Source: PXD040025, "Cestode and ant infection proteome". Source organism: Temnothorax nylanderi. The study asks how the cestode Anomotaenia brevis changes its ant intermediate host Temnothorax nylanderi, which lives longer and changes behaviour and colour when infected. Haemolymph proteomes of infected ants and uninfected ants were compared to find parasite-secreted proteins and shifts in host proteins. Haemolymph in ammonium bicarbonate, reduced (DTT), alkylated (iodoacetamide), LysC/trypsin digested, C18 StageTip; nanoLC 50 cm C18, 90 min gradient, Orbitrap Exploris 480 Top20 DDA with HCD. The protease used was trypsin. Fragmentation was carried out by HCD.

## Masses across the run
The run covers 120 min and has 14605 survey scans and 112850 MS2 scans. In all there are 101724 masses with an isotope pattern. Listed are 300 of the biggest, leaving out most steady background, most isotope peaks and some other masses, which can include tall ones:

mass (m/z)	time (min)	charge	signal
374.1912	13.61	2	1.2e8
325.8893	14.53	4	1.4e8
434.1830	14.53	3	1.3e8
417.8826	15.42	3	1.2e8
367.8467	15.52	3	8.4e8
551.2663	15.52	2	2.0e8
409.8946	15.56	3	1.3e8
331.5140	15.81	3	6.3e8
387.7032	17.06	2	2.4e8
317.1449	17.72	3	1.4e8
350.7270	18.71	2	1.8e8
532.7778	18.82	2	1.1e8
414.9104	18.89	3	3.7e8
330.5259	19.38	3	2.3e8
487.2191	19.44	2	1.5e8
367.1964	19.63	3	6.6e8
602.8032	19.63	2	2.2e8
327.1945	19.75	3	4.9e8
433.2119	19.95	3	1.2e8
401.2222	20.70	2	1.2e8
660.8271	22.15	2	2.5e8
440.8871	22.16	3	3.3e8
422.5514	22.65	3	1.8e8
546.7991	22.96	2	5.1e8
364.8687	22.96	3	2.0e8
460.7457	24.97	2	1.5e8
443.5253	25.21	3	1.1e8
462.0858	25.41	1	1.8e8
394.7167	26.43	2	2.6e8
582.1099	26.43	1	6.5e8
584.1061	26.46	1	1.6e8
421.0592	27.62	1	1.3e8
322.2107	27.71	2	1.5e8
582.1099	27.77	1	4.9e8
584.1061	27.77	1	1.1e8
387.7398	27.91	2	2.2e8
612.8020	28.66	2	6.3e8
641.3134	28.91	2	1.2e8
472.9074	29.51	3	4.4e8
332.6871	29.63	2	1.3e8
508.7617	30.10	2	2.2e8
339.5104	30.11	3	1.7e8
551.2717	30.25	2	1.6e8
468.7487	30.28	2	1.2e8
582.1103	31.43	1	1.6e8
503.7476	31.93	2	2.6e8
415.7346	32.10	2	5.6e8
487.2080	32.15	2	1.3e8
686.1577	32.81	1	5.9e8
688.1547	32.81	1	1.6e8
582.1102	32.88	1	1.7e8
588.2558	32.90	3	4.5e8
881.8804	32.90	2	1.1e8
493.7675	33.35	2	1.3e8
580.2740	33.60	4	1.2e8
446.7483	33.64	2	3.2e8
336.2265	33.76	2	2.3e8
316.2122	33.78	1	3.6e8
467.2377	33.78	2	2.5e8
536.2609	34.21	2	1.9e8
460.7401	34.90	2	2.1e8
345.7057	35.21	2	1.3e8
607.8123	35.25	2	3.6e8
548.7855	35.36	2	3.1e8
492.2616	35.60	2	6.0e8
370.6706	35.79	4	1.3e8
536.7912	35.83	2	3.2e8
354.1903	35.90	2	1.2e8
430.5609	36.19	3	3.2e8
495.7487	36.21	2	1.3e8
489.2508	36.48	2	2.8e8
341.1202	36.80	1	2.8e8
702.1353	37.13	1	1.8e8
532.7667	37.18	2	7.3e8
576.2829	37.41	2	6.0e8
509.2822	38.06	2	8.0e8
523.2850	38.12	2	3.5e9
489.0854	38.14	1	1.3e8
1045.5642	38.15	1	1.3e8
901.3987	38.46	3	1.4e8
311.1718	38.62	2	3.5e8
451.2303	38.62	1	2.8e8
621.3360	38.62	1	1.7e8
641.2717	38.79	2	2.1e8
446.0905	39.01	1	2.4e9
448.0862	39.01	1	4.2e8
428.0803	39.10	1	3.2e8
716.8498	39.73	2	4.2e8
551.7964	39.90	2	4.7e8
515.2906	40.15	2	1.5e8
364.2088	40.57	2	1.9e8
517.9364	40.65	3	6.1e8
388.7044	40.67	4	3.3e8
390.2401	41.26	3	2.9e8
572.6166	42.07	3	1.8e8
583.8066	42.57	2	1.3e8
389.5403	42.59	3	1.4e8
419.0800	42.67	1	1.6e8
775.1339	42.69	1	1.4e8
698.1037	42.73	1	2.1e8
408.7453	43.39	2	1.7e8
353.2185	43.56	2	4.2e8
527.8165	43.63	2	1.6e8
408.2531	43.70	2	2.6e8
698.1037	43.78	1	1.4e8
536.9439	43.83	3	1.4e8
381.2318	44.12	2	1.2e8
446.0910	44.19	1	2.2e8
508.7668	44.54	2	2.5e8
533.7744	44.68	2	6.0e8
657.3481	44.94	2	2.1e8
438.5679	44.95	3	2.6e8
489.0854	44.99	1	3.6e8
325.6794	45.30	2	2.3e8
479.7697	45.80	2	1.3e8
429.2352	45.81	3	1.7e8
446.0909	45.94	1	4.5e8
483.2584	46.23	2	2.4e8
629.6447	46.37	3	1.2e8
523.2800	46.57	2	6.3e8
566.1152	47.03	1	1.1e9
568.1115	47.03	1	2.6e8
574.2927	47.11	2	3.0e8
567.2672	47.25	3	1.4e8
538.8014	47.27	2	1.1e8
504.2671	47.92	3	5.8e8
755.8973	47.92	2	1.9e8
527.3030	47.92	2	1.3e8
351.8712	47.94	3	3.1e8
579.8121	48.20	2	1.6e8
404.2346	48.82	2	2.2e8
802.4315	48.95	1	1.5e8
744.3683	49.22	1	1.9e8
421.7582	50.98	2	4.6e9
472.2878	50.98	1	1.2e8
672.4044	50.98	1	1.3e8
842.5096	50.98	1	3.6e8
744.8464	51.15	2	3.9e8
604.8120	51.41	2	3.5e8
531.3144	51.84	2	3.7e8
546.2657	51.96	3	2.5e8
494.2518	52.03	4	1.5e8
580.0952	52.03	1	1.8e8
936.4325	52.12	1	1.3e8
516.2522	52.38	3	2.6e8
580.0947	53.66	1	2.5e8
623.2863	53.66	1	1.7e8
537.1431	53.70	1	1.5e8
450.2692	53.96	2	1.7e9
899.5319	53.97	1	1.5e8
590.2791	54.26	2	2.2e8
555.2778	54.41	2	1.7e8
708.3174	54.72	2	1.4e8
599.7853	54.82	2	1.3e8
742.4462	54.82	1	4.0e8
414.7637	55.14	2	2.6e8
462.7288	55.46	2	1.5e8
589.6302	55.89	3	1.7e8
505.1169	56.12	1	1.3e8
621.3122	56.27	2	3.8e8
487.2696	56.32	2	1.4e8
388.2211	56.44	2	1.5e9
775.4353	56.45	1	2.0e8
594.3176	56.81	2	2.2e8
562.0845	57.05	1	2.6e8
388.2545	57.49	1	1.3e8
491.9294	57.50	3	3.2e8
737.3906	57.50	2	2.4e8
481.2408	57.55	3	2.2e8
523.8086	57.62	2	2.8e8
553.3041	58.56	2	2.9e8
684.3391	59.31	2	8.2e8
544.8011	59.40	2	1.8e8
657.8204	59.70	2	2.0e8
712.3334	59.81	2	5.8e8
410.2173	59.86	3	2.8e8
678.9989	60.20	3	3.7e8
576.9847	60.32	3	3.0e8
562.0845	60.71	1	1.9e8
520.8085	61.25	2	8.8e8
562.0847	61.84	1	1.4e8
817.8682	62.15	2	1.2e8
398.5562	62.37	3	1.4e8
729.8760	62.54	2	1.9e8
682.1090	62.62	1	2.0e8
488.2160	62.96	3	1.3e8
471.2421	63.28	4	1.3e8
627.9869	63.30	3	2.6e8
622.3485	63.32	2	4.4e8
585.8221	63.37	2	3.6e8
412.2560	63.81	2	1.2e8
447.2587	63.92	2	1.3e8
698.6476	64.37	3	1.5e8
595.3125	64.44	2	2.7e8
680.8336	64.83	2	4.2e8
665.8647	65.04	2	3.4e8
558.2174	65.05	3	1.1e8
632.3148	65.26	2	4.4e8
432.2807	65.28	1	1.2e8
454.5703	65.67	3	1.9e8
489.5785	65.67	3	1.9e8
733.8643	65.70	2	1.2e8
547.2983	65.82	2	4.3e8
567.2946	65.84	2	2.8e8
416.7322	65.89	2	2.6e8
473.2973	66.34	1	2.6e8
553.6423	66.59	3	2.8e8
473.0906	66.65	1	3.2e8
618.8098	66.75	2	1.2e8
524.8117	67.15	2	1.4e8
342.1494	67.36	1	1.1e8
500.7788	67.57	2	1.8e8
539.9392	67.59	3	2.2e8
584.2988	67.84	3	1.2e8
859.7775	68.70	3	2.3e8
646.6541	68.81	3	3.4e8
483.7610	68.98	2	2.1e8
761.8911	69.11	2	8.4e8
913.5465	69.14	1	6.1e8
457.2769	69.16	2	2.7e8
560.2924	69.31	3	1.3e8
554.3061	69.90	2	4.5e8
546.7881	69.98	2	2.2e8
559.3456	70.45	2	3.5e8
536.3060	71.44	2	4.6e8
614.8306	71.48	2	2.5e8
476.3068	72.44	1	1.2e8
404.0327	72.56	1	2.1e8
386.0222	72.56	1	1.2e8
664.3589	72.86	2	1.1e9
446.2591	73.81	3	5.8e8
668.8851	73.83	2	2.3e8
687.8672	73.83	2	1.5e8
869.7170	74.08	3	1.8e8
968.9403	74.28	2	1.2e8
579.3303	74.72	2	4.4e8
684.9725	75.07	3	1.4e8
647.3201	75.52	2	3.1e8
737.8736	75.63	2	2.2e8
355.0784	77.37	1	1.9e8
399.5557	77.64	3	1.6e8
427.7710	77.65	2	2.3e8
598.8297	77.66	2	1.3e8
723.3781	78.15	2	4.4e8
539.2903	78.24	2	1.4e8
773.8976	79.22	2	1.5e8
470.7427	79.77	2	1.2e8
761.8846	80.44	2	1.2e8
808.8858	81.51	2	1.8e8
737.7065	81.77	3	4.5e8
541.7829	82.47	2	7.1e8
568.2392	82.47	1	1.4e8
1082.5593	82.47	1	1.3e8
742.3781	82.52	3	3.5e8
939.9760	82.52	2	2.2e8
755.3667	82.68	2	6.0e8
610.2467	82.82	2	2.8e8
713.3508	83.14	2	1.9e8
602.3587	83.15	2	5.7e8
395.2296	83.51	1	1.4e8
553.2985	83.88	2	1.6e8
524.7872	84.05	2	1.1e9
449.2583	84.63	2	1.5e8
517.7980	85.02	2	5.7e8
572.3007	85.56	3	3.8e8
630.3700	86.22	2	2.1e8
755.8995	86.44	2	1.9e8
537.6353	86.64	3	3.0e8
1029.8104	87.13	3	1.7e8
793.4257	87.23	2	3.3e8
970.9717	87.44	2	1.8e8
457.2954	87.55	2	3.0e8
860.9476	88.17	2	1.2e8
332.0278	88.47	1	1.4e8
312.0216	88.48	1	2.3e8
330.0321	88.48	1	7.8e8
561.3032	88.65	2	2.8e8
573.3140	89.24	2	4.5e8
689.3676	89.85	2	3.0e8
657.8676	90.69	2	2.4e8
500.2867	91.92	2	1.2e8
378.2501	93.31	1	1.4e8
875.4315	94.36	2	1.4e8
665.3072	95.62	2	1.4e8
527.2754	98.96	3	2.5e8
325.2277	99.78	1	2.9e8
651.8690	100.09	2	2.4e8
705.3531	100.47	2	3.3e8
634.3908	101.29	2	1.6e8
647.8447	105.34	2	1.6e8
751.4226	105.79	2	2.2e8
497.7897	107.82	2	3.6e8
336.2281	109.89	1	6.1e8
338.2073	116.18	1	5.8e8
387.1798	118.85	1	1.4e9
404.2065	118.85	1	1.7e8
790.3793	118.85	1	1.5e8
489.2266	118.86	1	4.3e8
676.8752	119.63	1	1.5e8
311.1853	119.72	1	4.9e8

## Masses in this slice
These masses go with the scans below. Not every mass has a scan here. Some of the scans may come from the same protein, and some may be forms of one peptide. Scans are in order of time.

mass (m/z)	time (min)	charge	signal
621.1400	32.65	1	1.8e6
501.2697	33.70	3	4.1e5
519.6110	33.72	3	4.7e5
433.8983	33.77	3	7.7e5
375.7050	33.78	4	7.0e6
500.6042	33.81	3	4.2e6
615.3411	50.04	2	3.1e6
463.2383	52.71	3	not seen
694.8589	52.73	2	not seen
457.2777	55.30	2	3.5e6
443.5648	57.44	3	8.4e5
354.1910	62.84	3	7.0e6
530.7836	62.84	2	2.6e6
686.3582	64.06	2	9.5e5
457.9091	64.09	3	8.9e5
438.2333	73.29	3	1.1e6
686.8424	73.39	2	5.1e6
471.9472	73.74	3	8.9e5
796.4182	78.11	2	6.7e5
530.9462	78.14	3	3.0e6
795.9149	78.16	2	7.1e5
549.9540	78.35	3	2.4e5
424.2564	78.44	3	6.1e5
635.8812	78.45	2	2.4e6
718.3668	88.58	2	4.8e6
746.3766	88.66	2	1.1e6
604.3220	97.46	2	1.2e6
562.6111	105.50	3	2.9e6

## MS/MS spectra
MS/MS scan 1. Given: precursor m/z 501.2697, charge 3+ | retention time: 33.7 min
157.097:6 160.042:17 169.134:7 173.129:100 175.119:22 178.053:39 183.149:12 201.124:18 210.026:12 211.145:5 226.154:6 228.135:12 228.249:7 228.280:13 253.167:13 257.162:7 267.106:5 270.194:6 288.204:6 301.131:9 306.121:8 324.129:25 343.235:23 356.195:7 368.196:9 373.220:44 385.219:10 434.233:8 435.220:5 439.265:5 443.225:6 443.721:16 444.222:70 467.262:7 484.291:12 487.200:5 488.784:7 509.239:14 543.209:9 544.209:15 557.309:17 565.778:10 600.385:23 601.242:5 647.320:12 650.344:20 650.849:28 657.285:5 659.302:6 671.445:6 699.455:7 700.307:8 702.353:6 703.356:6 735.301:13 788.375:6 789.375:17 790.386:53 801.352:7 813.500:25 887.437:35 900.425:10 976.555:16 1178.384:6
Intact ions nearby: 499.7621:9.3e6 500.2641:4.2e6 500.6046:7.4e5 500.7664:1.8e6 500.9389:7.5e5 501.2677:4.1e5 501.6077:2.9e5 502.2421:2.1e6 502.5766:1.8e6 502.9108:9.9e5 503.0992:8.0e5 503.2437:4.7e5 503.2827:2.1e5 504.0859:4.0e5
Ion assignments: y1 (175.119) | y3 (373.220) | y5 (600.385) | y6 (699.455) | y7 (813.500) | y8 (976.555) | y8 2+ (488.784) | y9 2+ (557.309) | y11 2+ (650.344) | b2 (201.124) | b7 (801.352) | b8 (900.425) | y3-NH3 (356.195) | y4-NH3 (484.291) | a2 (173.129) | int. GEH-H2O (306.121) | int. GEH (324.129) | y11 2+ 13C (650.849)
Match: SLGEHYNVVKPTR as its M+2 isotope [high, 90%]
From: a variant or close relative of chymotrypsin (DBV15_04933, A0A4S2KUD3, Temnothorax longispinosus)

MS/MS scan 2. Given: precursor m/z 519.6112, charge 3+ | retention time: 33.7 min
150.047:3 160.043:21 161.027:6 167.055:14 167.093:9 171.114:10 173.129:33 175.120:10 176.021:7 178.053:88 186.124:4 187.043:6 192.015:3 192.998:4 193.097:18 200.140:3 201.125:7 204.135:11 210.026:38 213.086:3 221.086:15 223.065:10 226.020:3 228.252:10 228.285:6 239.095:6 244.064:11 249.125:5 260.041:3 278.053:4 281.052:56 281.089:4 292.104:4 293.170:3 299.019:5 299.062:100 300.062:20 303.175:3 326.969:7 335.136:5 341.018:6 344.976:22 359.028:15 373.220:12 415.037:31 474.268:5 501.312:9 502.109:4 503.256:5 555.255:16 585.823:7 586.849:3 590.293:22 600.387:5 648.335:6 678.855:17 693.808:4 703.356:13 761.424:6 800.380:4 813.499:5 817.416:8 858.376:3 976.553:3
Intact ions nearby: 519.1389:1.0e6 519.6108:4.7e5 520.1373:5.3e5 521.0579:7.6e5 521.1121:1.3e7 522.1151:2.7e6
Ion assignments: y1 (175.120) | y3 (373.220) | y4 (501.312) | y5 (600.387) | y7 (813.499) | y8 (976.553) | y9 2+ (585.823) | y11 2+ (678.855) | b2 (201.125) | b7 (858.376) | a2 (173.129)
Match: SLGEH[Carbamidomethyl]YNVVKPTR [low, 40%]
From: a variant or close relative of chymotrypsin (DBV15_04933, A0A4S2KUD3, Temnothorax longispinosus), if the peptide is right

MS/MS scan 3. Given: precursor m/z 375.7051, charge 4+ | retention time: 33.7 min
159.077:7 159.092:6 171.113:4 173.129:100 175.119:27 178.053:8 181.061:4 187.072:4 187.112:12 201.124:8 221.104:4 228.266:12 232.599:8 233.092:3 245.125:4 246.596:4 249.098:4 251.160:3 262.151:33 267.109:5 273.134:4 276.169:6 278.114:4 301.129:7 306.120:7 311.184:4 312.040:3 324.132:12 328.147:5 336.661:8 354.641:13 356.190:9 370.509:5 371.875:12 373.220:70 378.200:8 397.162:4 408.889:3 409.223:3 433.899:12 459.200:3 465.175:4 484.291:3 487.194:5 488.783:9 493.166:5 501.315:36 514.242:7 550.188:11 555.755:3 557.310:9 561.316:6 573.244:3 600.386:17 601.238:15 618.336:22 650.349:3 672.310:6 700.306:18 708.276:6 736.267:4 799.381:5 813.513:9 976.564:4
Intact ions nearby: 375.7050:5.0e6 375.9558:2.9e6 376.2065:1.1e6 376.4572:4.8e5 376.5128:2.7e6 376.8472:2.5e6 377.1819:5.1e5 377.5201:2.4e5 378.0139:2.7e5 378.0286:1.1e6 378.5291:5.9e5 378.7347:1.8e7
Ion assignments: y1 (175.119) | y2 (276.169) | y3 (373.220) | y3 2+ (187.112) | y4 (501.315) | y4 2+ (251.160) | y5 (600.386) | y8 (976.564) | y8 2+ (488.783) | y9 2+ (557.310) | y9 3+ (371.875) | y11 2+ (650.349) | y11 3+ (433.899) | b2 (201.124) | b11 3+ (408.889) | y3-NH3 (356.190) | y4-NH3 (484.291) | a2 (173.129) | int. GE-CO (159.077) | int. LG (171.113) | int. GE (187.072) | int. EH-H2O (249.098) | int. EH (267.109) | int. HY-CO (273.134) | int. YN (278.114) | int. HY (301.129) | int. GEH-H2O (306.120) | int. GEH (324.132) | int. GEHY (487.194) | int. HYNV (514.242) | b11 3+ 13C (409.223)
Match: SLGEHYNVVKPTR [very high, 99%]
From: a variant or close relative of chymotrypsin (DBV15_04933, A0A4S2KUD3, Temnothorax longispinosus)

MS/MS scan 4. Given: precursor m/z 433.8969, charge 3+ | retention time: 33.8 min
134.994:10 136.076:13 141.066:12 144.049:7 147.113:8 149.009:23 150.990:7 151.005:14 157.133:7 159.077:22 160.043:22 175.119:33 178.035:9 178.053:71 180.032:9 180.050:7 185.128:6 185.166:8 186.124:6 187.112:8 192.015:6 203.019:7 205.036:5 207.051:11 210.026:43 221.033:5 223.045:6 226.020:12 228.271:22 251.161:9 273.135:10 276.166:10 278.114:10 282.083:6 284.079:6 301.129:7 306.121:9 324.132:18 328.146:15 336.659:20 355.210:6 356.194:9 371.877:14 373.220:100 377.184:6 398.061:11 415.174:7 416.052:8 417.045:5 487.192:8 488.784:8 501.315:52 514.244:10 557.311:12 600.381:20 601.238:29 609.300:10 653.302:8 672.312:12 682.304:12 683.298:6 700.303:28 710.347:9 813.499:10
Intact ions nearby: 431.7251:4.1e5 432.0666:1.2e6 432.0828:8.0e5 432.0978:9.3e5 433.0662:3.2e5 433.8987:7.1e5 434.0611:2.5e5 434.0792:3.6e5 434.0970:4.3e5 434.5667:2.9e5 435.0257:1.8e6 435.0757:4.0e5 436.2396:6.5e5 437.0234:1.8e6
Against scan 3, this peptide measures about 200.12 Da lighter. The two peak together, so the shorter may have broken off the longer in the ion source. The peaks in common include scan 3's y3, y3 2+, y4, y4 2+, y5, y8 2+, y9 2+ and y9 3+.
Ion assignments: y1 (175.119) | y2 (276.166) | y3 (373.220) | y3 2+ (187.112) | y4 (501.315) | y4 2+ (251.161) | y5 (600.381) | y7 (813.499) | y8 2+ (488.784) | y9 2+ (557.311) | y9 3+ (371.877) | b3 (324.132) | b4 (487.192) | b5 (601.238) | b6 (700.303) | y3-H2O (355.210) | y3-NH3 (356.194) | b3-H2O (306.121) | b6-H2O (682.304) | a2 (159.077) | a6 (672.312) | int. HY-CO (273.135) | int. YN (278.114) | int. HY (301.129) | int. YNV (377.184) | int. HYN (415.174) | int. HYNV (514.244) | imm(Y) (136.076)
Match: GEHYNVVKPTR [very high, 99%]
From: chymotrypsin (DBV15_04933, A0A4S2KUD3, Temnothorax longispinosus)

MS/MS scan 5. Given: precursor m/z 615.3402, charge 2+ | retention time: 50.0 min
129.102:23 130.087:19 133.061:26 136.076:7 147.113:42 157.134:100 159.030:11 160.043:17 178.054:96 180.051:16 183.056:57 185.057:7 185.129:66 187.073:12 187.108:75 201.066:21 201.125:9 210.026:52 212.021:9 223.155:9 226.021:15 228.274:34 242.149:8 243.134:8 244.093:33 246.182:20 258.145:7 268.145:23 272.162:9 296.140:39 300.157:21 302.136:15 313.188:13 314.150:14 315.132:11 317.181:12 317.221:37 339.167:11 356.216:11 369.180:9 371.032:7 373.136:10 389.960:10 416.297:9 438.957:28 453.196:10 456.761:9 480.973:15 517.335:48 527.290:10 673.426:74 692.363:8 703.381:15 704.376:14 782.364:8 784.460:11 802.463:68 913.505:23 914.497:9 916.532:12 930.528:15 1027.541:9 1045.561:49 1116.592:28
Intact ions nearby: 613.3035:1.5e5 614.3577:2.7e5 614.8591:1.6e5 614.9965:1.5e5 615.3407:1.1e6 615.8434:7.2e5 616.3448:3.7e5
Ion assignments: y1 (147.113) | y2 (246.182) | y3 (317.221) | y5 (517.335) | y7 (673.426) | y8 (802.463) | y9 (930.528) | y10 (1045.561) | y11 (1116.592) | b2 (185.129) | b3 (300.157) | y1-H2O (129.102) | y1-NH3 (130.087) | y8-H2O (784.460) | y9-NH3 (913.505) | y9-H2O 2+ (456.761) | y10-H2O (1027.541) | a2 (157.134) | a3 (272.162) | int. AD (187.073) | int. VT (201.125) | int. DQ (244.093) | int. GVT (258.145) | int. ADQ (315.132) | int. DQE (373.136)
Match: LADQEGVTVAVK [very high, 99%]
From: chymotrypsin (DBV15_04933, A0A4S2KUD3, Temnothorax longispinosus)

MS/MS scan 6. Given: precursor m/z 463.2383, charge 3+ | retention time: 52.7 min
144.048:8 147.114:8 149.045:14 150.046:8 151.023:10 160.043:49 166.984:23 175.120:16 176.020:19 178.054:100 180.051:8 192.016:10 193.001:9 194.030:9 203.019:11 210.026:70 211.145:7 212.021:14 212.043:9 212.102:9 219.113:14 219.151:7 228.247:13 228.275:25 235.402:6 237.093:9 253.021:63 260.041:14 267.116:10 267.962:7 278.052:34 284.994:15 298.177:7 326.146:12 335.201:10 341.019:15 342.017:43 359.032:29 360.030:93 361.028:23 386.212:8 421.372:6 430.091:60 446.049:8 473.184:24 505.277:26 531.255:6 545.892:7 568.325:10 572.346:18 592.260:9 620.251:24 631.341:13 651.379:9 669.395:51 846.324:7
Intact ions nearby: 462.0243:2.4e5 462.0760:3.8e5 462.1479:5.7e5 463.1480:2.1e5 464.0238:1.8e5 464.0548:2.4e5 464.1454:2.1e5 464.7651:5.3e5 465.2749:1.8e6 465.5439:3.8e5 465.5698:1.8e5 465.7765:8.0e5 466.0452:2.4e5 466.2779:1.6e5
Ion assignments: y1 (147.114) | y5 (572.346) | y6 (669.395) | y6 2+ (335.201) | b3 (326.146) | b4 (473.184) | b4 2+ (237.093) | b5 (620.251) | y6-H2O (651.379) | a5 (592.260)
Match: HSTM[Oxidation]FVPPLSQK [high, 90%]
From: a variant or close relative of chymotrypsin (DBV15_04933, A0A4S2KUD3, Temnothorax longispinosus)

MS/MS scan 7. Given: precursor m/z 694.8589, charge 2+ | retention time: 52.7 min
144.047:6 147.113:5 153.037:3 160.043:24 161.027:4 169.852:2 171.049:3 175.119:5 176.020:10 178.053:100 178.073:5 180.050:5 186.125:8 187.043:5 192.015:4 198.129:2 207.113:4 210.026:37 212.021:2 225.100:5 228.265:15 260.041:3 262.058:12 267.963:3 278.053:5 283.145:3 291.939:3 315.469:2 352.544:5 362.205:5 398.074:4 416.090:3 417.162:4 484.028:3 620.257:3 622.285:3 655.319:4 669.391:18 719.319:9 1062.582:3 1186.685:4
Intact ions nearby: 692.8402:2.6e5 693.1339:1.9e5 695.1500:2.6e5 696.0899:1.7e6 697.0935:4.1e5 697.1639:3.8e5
Ion assignments: y1 (147.113) | y3 (362.205) | y6 (669.391) | y9 (1062.582) | b2 (225.100) | b5 (620.257) | b6 (719.319) | b6-CH4SO (655.319)
Match: HSTM[Oxidation]FVPPLSQK as its M+1 isotope [moderate, 75%]
From: a variant or close relative of chymotrypsin (DBV15_04933, A0A4S2KUD3, Temnothorax longispinosus), if the peptide is right

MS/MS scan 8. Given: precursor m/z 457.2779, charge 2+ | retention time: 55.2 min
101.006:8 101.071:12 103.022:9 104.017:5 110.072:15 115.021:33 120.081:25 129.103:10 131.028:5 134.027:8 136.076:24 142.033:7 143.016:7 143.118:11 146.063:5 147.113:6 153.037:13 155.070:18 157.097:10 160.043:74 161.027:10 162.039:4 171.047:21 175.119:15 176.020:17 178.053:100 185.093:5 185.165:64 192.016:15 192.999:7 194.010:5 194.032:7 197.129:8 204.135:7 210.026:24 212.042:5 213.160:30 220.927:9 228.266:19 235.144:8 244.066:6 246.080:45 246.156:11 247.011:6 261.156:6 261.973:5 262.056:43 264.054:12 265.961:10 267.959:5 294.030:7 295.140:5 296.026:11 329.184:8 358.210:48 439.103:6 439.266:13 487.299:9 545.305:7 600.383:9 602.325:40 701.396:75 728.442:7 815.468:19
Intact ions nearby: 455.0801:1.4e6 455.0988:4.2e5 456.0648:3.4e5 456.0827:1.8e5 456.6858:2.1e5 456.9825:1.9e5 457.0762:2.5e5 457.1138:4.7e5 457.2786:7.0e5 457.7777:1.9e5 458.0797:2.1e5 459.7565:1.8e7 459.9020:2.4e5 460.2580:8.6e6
Ion assignments: y1 (175.119) | y2 (246.156) | y5 (545.305) | y6 (602.325) | y7 (701.396) | b2 (213.160) | a2 (185.165)
Match: LVVGGIEAR [very high, 99%]
From: chymotrypsin (DBV15_04933, A0A4S2KUD3, Temnothorax longispinosus)

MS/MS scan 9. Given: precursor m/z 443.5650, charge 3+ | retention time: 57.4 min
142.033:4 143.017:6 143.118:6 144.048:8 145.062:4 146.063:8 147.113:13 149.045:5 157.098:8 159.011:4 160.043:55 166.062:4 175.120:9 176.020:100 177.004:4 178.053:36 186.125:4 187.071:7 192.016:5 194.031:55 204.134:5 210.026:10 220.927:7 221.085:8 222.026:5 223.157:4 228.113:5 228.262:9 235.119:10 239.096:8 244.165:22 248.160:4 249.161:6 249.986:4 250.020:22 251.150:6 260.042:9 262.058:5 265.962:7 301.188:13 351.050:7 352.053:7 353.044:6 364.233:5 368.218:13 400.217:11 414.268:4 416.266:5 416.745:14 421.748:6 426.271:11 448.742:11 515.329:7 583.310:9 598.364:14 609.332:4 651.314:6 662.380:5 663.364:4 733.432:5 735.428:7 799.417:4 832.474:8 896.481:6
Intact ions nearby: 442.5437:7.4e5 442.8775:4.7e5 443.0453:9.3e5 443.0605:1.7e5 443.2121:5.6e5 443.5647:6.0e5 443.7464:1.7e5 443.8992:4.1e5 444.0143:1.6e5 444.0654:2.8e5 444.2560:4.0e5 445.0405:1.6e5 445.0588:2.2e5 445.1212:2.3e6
Ion assignments: y1 (175.120) | y4 (416.266) | y5 (515.329) | y7 (799.417) | y7 2+ (400.217) | y8 (896.481) | y8 2+ (448.742) | b2 (157.098) | y7-CH4SO (735.428) | y7-CH4SO 2+ (368.218) | y8-CH4SO 2+ (416.745)
Match: VGEFPHM[Oxidation]VALGR [high, 90%]
From: chymotrypsin (DBV15_04933, A0A4S2KUD3, Temnothorax longispinosus)

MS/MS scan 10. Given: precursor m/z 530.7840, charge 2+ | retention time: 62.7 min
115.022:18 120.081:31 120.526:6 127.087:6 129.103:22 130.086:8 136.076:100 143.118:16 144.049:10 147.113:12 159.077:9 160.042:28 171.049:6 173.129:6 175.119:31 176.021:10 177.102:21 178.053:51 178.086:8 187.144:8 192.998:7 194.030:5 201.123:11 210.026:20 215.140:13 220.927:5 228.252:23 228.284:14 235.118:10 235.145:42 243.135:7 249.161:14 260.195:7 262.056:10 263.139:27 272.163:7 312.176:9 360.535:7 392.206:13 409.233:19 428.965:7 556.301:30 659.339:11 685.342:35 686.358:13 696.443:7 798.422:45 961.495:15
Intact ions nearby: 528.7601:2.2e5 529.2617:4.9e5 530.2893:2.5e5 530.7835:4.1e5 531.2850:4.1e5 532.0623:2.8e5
Ion assignments: y1 (175.119) | y2 (312.176) | y3 (409.233) | y4 (556.301) | y5 (685.342) | y6 (798.422) | y7 (961.495) | b2 (263.139) | y3-NH3 (392.206) | a2 (235.145) | int. LE-CO (215.140) | int. PH (235.118) | int. LE (243.135) | imm(F) (120.081) | imm(Y) (136.076)
Match: VYLEFPHR [very high, 99%]
From: chymotrypsin (DBV15_04933, A0A4S2KUD3, Temnothorax longispinosus)

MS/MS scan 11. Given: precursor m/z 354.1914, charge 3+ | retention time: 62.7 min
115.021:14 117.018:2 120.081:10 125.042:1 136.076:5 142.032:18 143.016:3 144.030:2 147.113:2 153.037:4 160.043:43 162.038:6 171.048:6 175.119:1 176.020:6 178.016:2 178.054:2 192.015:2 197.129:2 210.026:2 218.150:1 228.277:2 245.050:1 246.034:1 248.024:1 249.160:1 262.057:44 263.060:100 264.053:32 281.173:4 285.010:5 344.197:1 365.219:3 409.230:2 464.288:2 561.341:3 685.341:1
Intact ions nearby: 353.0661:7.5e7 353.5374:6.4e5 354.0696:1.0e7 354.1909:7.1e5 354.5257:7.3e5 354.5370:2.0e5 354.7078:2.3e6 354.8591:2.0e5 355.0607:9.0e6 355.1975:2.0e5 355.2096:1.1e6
Same neutral mass as scan 10, at another charge and at about the same time. Shared peaks include scan 10's y1, y3 and y5.
Ion assignments: y1 (175.119) | y3 (409.230) | y5 (685.341) | imm(F) (120.081) | imm(Y) (136.076)
Match: VYLEFPHR [high, 85%]
From: chymotrypsin (DBV15_04933, A0A4S2KUD3, Temnothorax longispinosus)

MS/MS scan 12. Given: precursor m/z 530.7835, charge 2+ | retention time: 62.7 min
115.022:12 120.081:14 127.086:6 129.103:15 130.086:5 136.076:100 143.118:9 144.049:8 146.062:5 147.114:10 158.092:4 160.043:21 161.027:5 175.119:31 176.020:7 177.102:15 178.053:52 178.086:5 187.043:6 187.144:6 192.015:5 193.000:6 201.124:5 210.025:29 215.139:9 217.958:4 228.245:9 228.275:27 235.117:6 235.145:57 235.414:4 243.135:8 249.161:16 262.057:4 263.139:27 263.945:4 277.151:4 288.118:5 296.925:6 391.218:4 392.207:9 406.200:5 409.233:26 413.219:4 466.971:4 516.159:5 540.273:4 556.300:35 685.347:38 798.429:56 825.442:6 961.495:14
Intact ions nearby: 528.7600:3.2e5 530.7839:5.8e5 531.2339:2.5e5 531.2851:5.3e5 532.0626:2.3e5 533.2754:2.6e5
The same neutral mass as scan 11, at another charge and at about the same time. Shared peaks include scan 11's y1, y3 and y5.
Ion assignments: y1 (175.119) | y3 (409.233) | y4 (556.300) | y5 (685.347) | y6 (798.429) | y7 (961.495) | b2 (263.139) | y1-NH3 (158.092) | y3-NH3 (392.207) | a2 (235.145) | int. LE-CO (215.139) | int. LE (243.135) | int. YLE (406.200) | imm(F) (120.081) | imm(Y) (136.076)
Match: VYLEFPHR [very high, 99%]
From: chymotrypsin (DBV15_04933, A0A4S2KUD3, Temnothorax longispinosus)

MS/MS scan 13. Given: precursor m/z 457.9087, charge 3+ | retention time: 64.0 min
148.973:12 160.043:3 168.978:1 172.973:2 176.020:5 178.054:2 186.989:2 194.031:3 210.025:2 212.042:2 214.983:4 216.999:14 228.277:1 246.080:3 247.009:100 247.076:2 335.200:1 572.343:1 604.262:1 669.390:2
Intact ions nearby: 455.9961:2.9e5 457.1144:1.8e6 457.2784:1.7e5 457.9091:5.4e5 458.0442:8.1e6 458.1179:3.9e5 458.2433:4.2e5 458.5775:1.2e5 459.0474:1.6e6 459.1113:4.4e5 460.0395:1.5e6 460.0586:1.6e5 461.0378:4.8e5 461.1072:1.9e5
Compared with scan 6, this peptide measures about 15.99 Da lighter. Recurring here: that scan's y5, y6 and y6 2+. Shifted by that mass: that scan's b5 to 604.262.
Ion assignments: y5 (572.343) | y6 (669.390) | y6 2+ (335.200) | b5 (604.262)
Match: HSTMFVPPLSQK [high, 90%]
From: a variant or close relative of chymotrypsin (DBV15_04933, A0A4S2KUD3, Temnothorax longispinosus)

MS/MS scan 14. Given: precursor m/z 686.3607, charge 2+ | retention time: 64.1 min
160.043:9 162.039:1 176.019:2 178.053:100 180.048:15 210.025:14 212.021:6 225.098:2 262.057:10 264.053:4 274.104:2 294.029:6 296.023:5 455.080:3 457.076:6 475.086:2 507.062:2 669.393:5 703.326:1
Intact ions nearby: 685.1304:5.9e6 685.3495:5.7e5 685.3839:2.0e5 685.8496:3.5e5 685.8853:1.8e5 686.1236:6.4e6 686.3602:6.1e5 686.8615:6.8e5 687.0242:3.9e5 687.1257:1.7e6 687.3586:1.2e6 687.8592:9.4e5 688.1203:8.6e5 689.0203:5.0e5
Ion assignments: y6 (669.393) | b2 (225.098) | b6 (703.326)
Match: HSTMFVPPLSQK [low, 60%]
From: a variant or close relative of chymotrypsin (DBV15_04933, A0A4S2KUD3, Temnothorax longispinosus), if the peptide is right

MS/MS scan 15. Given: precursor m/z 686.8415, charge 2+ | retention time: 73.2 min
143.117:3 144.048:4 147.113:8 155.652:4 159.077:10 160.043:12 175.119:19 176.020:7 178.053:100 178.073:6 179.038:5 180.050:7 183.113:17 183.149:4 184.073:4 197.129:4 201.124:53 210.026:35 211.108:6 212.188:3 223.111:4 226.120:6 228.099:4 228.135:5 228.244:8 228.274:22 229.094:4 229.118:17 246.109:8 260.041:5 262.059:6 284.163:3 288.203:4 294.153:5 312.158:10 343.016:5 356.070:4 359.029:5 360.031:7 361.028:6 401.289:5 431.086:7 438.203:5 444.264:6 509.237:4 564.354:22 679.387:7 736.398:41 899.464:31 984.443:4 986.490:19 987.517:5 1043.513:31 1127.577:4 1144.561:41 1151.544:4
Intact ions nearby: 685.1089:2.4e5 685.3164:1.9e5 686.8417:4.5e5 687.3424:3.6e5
Ion assignments: y1 (175.119) | y2 (288.203) | y3 (401.289) | y4 (564.354) | y5 (679.387) | y6 (736.398) | y7 (899.464) | y8 (986.490) | y9 (1043.513) | y10 (1144.561) | b2 (229.118) | b2-H2O (211.108) | b3-H2O (312.158) | a2 (201.124) | int. TG (159.077) | int. TGS-H2O (228.099) | int. TGS (246.109)
Match: EVTGSYGDYLIR [very high, 99%]
From: chymotrypsin (DBV15_04933, A0A4S2KUD3, Temnothorax longispinosus)

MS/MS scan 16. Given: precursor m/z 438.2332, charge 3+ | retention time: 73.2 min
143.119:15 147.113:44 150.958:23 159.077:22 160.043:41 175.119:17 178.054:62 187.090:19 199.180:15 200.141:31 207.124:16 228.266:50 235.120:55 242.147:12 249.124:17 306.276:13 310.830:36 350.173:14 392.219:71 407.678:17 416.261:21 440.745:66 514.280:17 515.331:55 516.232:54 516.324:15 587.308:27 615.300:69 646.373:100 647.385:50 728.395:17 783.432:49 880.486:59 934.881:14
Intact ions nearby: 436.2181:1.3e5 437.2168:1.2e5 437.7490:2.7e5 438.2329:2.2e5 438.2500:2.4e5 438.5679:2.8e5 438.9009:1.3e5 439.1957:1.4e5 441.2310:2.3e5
Relative to scan 9, this peptide measures about 16.00 Da lighter. The peaks in common include that scan's y1, y4 and y5. Moved by the same mass, divided by the ion's charge: scan 9's y7 to 783.432, y7 2+ to 392.219, y8 to 880.486, y8 2+ to 440.745.
Ion assignments: y1 (175.119) | y4 (416.261) | y5 (515.331) | y6 (646.373) | y7 (783.432) | y7 2+ (392.219) | y8 (880.486) | y8 2+ (440.745) | y9 2+ (514.280)
Match: VGEFPHMVALGR [very high, 99%]
From: chymotrypsin (DBV15_04933, A0A4S2KUD3, Temnothorax longispinosus)

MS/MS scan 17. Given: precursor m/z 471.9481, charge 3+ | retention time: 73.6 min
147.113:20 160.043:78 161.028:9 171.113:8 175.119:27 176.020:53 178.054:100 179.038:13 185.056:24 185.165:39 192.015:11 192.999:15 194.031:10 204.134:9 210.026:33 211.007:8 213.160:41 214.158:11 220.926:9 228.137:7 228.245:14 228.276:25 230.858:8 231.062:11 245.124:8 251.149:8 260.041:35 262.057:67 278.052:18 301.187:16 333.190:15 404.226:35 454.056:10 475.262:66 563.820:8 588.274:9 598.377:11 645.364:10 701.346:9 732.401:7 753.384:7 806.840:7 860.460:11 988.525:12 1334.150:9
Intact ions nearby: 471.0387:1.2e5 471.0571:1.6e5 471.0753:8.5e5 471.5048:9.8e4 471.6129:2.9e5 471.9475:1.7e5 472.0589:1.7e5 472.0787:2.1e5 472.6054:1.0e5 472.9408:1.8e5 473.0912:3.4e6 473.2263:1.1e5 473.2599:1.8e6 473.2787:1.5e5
Ion assignments: y1 (175.119) | y3 (333.190) | y4 (404.226) | y5 (475.262) | y7 (645.364) | y8 (732.401) | y10 (860.460) | y12 (988.525) | b2 (213.160) | y2-NH3 (245.124) | a2 (185.165)
Match: IVIVGAGASGIAAASR as its M+1 isotope [very high, 99%]
From: chymotrypsin (DBV15_04933, A0A4S2KUD3, Temnothorax longispinosus)

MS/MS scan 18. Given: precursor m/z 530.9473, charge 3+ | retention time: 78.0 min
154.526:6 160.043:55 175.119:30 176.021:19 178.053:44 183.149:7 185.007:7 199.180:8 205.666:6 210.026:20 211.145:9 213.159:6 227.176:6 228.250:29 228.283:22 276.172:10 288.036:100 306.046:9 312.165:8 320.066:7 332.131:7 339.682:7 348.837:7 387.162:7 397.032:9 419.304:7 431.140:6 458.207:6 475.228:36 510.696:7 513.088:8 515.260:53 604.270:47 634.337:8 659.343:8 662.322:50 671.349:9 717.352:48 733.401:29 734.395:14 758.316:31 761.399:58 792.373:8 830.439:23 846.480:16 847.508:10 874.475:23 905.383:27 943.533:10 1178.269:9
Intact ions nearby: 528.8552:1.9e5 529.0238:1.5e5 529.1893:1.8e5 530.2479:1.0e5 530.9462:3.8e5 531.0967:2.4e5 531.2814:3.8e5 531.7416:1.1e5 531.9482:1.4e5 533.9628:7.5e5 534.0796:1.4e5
Ion assignments: y1 (175.119) | y4 (475.228) | y5 (604.270) | y6 (717.352) | y7 (830.439) | b5 (515.260) | b6 (662.322) | b7 (761.399) | b8 (874.475) | y3-NH3 (387.162) | y4-NH3 (458.207) | a6 (634.337) | a7 (733.401) | a8 (846.480)
Match: RGVSDFVILEANDR [very high, 99%]
From: chymotrypsin (DBV15_04933, A0A4S2KUD3, Temnothorax longispinosus)

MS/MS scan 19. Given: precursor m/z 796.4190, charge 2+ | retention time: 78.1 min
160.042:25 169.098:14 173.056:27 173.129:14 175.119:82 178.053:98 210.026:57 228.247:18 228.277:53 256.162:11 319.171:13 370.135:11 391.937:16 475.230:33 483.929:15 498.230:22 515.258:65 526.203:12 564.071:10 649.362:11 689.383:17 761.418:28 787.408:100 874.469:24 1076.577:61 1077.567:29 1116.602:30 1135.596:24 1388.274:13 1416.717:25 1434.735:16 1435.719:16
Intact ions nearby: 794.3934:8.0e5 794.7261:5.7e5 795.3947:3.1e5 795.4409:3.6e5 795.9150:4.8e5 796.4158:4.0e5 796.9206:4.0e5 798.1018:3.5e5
Ion assignments: y1 (175.119) | y4 (475.230) | y9 (1076.577) | y13 (1434.735) | b5 (515.258) | b8 (874.469) | b10 (1116.602) | b13 (1416.717) | b5-NH3 (498.230) | p-NH3 2+ (787.408)
Match: RGVSDFVILEANDR as its M+1 isotope [high, 85%]
From: chymotrypsin (DBV15_04933, A0A4S2KUD3, Temnothorax longispinosus)

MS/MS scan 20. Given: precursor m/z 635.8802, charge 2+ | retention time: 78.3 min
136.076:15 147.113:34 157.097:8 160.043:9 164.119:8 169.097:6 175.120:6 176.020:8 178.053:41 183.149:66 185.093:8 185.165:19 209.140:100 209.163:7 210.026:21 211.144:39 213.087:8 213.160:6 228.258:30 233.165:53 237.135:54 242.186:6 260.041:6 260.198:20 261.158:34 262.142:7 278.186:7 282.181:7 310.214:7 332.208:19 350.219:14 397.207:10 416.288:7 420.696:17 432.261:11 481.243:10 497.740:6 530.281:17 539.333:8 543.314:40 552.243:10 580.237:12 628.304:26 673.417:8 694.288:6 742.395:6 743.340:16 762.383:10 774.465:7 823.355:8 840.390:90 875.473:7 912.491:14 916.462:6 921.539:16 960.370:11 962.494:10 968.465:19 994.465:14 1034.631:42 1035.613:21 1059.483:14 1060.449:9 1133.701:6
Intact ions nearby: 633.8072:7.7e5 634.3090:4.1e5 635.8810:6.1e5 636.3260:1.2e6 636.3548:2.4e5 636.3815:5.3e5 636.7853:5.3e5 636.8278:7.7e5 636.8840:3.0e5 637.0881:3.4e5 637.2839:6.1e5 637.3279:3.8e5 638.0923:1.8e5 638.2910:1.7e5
Ion assignments: y1 (147.113) | y2 (260.198) | y4 (416.288) | y7 (673.417) | y8 (774.465) | y9 (921.539) | y10 (1034.631) | y11 (1133.701) | b2 (237.135) | b3 (350.219) | b7 (742.395) | b9 (912.491) | y2-H2O (242.186) | b3-H2O (332.208) | a2 (209.140)
Match: HVIFTGSLGVLK [very high, 99%]
From: chymotrypsin (DBV15_04933, A0A4S2KUD3, Temnothorax longispinosus)

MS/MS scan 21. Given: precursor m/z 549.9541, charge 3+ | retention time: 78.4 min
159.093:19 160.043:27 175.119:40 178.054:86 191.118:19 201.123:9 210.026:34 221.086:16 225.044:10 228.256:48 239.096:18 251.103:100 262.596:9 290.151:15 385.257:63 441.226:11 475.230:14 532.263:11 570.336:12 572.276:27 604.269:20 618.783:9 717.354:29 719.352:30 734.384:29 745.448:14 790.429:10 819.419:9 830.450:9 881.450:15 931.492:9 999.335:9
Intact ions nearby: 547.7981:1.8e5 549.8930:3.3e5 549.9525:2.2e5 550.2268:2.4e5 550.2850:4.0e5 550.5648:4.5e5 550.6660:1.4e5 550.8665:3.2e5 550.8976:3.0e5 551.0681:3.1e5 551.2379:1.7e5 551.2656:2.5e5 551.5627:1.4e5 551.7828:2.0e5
Compared with scan 18, this peptide measures about 57.02 Da heavier. Recurring here: that scan's y1, y4, y5, y6 and y7. Moved by the same mass: scan 18's b5 to 572.276, b6 to 719.352, b8 to 931.492.
Ion assignments: y1 (175.119) | y2 (290.151) | y4 (475.230) | y5 (604.269) | y6 (717.354) | y7 (830.450) | b5 (572.276) | b6 (719.352) | b8 (931.492)
Match: [Carbamidomethyl]-RGVSDFVILEANDR [moderate, 65%]
From: chymotrypsin (DBV15_04933, A0A4S2KUD3, Temnothorax longispinosus), if the peptide is right

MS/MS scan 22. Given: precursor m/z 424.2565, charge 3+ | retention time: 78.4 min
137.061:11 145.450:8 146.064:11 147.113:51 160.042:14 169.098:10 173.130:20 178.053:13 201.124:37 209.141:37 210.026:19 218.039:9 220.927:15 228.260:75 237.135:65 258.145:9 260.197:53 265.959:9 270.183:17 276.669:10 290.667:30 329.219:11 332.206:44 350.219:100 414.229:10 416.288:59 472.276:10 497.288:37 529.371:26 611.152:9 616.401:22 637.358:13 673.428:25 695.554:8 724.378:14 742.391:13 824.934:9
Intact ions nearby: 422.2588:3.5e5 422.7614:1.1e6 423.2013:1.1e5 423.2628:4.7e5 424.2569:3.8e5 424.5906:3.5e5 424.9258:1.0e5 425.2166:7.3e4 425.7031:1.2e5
Same neutral mass as scan 20, at another charge and at about the same time. Shared peaks include scan 20's b2, b3, b7, y1, y2, y4 and y7.
Ion assignments: y1 (147.113) | y2 (260.197) | y4 (416.288) | y5 (529.371) | y6 (616.401) | y7 (673.428) | b2 (237.135) | b3 (350.219) | b4 (497.288) | b7 (742.391) | b3-H2O (332.206) | b5-H2O 2+ (290.667) | b7-H2O (724.378) | a2 (209.141) | int. SL-CO (173.130) | int. SL (201.124) | int. GSL (258.145) | int. LGV (270.183)
Match: HVIFTGSLGVLK [very high, 99%]
From: chymotrypsin (DBV15_04933, A0A4S2KUD3, Temnothorax longispinosus)

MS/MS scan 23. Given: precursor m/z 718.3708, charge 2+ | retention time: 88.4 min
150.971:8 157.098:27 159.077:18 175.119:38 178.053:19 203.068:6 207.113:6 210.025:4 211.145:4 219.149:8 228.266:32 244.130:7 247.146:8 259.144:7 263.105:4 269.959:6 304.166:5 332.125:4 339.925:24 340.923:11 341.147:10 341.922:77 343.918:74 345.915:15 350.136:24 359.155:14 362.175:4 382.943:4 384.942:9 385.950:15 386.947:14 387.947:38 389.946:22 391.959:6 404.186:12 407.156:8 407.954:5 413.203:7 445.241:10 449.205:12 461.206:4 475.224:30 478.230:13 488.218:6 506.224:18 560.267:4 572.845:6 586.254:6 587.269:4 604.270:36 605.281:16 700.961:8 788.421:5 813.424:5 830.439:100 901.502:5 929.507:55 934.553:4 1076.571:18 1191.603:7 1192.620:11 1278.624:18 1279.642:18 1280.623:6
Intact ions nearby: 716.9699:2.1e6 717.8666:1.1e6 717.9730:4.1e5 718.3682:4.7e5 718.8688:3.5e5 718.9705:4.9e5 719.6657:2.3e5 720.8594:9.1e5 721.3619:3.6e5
Ion assignments: y1 (175.119) | y3 (404.186) | y4 (475.224) | y5 (604.270) | y7 (830.439) | y8 (929.507) | y9 (1076.571) | y10 (1191.603) | y11 (1278.624) | b2 (157.098) | b3 (244.130) | b4 (359.155) | b5 (506.224) | y5-H2O (586.254) | b4-H2O (341.147) | b5-H2O (488.218) | a5 (478.230) | int. SDF-H2O (332.125) | int. SDF (350.136) | int. DFV (362.175) | int. VSDF (449.205)
Match: GVSDFVILEANDR as its M+1 isotope [very high, 99%]
From: chymotrypsin (DBV15_04933, A0A4S2KUD3, Temnothorax longispinosus)

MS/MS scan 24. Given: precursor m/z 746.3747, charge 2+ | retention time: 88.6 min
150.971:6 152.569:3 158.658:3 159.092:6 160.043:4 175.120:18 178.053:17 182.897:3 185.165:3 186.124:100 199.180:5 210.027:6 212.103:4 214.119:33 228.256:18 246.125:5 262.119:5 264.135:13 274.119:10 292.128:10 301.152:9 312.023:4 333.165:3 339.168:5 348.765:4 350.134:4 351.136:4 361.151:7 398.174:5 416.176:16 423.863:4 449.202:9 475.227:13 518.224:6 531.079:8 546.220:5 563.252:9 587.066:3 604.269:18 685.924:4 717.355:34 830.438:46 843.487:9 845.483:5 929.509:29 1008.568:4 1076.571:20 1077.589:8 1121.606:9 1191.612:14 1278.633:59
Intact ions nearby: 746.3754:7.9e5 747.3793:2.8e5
Relative to scan 18, this peptide measures about 99.09 Da lighter. The peaks in common include that scan's y1, y4, y5, y6 and y7. Moved by the same mass: scan 18's b5 to 416.176 (b4 here).
Ion assignments: y1 (175.120) | y4 (475.227) | y5 (604.269) | y6 (717.355) | y7 (830.438) | y8 (929.509) | y9 (1076.571) | y10 (1191.612) | y11 (1278.633) | b2 (214.119) | b3 (301.152) | b4 (416.176) | b5 (563.252) | b4-H2O (398.174) | a2 (186.124) | int. SDF (350.134) | int. VSDF (449.202)
Match: [Carbamidomethyl]-GVSDFVILEANDR [low, 60%]
From: chymotrypsin (DBV15_04933, A0A4S2KUD3, Temnothorax longispinosus), if the peptide is right

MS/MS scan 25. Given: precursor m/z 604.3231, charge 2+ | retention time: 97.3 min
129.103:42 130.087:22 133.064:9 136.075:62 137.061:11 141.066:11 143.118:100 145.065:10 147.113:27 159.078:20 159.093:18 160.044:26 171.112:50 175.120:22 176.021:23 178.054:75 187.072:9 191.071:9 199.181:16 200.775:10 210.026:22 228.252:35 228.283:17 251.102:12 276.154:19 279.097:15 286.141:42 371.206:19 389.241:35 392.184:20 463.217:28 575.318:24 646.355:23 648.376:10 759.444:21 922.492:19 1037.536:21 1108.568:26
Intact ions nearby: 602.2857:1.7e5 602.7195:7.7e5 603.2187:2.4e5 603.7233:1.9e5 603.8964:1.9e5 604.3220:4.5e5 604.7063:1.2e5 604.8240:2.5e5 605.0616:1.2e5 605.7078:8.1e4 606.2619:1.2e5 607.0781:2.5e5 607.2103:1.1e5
Ion assignments: y1 (147.113) | y2 (276.154) | y3 (389.241) | y4 (575.318) | y5 (646.355) | y6 (759.444) | y7 (922.492) | y8 (1037.536) | y9 (1108.568) | b2 (171.112) | b3 (286.141) | y1-H2O (129.103) | y1-NH3 (130.087) | a2 (143.118) | int. AD-CO (159.078) | int. AD (187.072) | int. DY-CO (251.102) | int. DY (279.097) | int. LAW (371.206) | int. DYL (392.184) | int. ADYL (463.217) | imm(Y) (136.075) | imm(W) (159.093)
Match: VADYLAWIEK [very high, 99%]
From: chymotrypsin (DBV15_04933, A0A4S2KUD3, Temnothorax longispinosus)

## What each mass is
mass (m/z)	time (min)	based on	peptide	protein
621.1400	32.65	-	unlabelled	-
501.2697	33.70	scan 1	SLGEHYNVVKPTR as its M+2 isotope	a variant or close relative of chymotrypsin (A0A4S2KUD3)
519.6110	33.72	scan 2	SLGEH[Carbamidomethyl]YNVVKPTR (only a guess)	a variant or close relative of chymotrypsin (A0A4S2KUD3), if the peptide is right
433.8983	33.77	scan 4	GEHYNVVKPTR	chymotrypsin (A0A4S2KUD3)
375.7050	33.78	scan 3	SLGEHYNVVKPTR	a variant or close relative of chymotrypsin (A0A4S2KUD3)
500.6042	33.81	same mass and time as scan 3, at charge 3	SLGEHYNVVKPTR	a variant or close relative of chymotrypsin (A0A4S2KUD3)
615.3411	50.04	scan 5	LADQEGVTVAVK	chymotrypsin (A0A4S2KUD3)
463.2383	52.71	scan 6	HSTM[Oxidation]FVPPLSQK	a variant or close relative of chymotrypsin (A0A4S2KUD3)
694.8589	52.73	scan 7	HSTM[Oxidation]FVPPLSQK as its M+1 isotope (uncertain)	a variant or close relative of chymotrypsin (A0A4S2KUD3), if the peptide is right
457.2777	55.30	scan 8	LVVGGIEAR	chymotrypsin (A0A4S2KUD3)
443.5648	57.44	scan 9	VGEFPHM[Oxidation]VALGR	chymotrypsin (A0A4S2KUD3)
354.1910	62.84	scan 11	VYLEFPHR	chymotrypsin (A0A4S2KUD3)
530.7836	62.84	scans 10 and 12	VYLEFPHR	chymotrypsin (A0A4S2KUD3)
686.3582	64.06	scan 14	HSTMFVPPLSQK (uncertain)	a variant or close relative of chymotrypsin (A0A4S2KUD3), if the peptide is right
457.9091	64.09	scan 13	HSTMFVPPLSQK	a variant or close relative of chymotrypsin (A0A4S2KUD3)
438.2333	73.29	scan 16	VGEFPHMVALGR	chymotrypsin (A0A4S2KUD3)
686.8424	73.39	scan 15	EVTGSYGDYLIR	chymotrypsin (A0A4S2KUD3)
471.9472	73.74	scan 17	IVIVGAGASGIAAASR as its M+1 isotope	chymotrypsin (A0A4S2KUD3)
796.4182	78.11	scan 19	RGVSDFVILEANDR as its M+1 isotope	chymotrypsin (A0A4S2KUD3)
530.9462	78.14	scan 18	RGVSDFVILEANDR	chymotrypsin (A0A4S2KUD3)
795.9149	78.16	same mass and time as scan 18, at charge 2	RGVSDFVILEANDR	chymotrypsin (A0A4S2KUD3)
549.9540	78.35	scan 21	[Carbamidomethyl]-RGVSDFVILEANDR (uncertain)	chymotrypsin (A0A4S2KUD3), if the peptide is right
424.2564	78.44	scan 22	HVIFTGSLGVLK	chymotrypsin (A0A4S2KUD3)
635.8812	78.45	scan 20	HVIFTGSLGVLK	chymotrypsin (A0A4S2KUD3)
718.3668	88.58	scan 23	GVSDFVILEANDR as its M+1 isotope	chymotrypsin (A0A4S2KUD3)
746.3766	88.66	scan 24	[Carbamidomethyl]-GVSDFVILEANDR (uncertain)	chymotrypsin (A0A4S2KUD3), if the peptide is right
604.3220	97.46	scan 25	VADYLAWIEK	chymotrypsin (A0A4S2KUD3)
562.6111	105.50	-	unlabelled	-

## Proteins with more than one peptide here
- Scans 1, 3, 4, 5, 6, 8, 9, 10, 11, 12, 13, 15, 16, 17, 18, 19, 20, 22, 23 and 25: 13 peptides of chymotrypsin (DBV15_04933, A0A4S2KUD3, Temnothorax longispinosus) or of its close relatives. Scans 2, 7, 14, 21 and 24 may belong here too.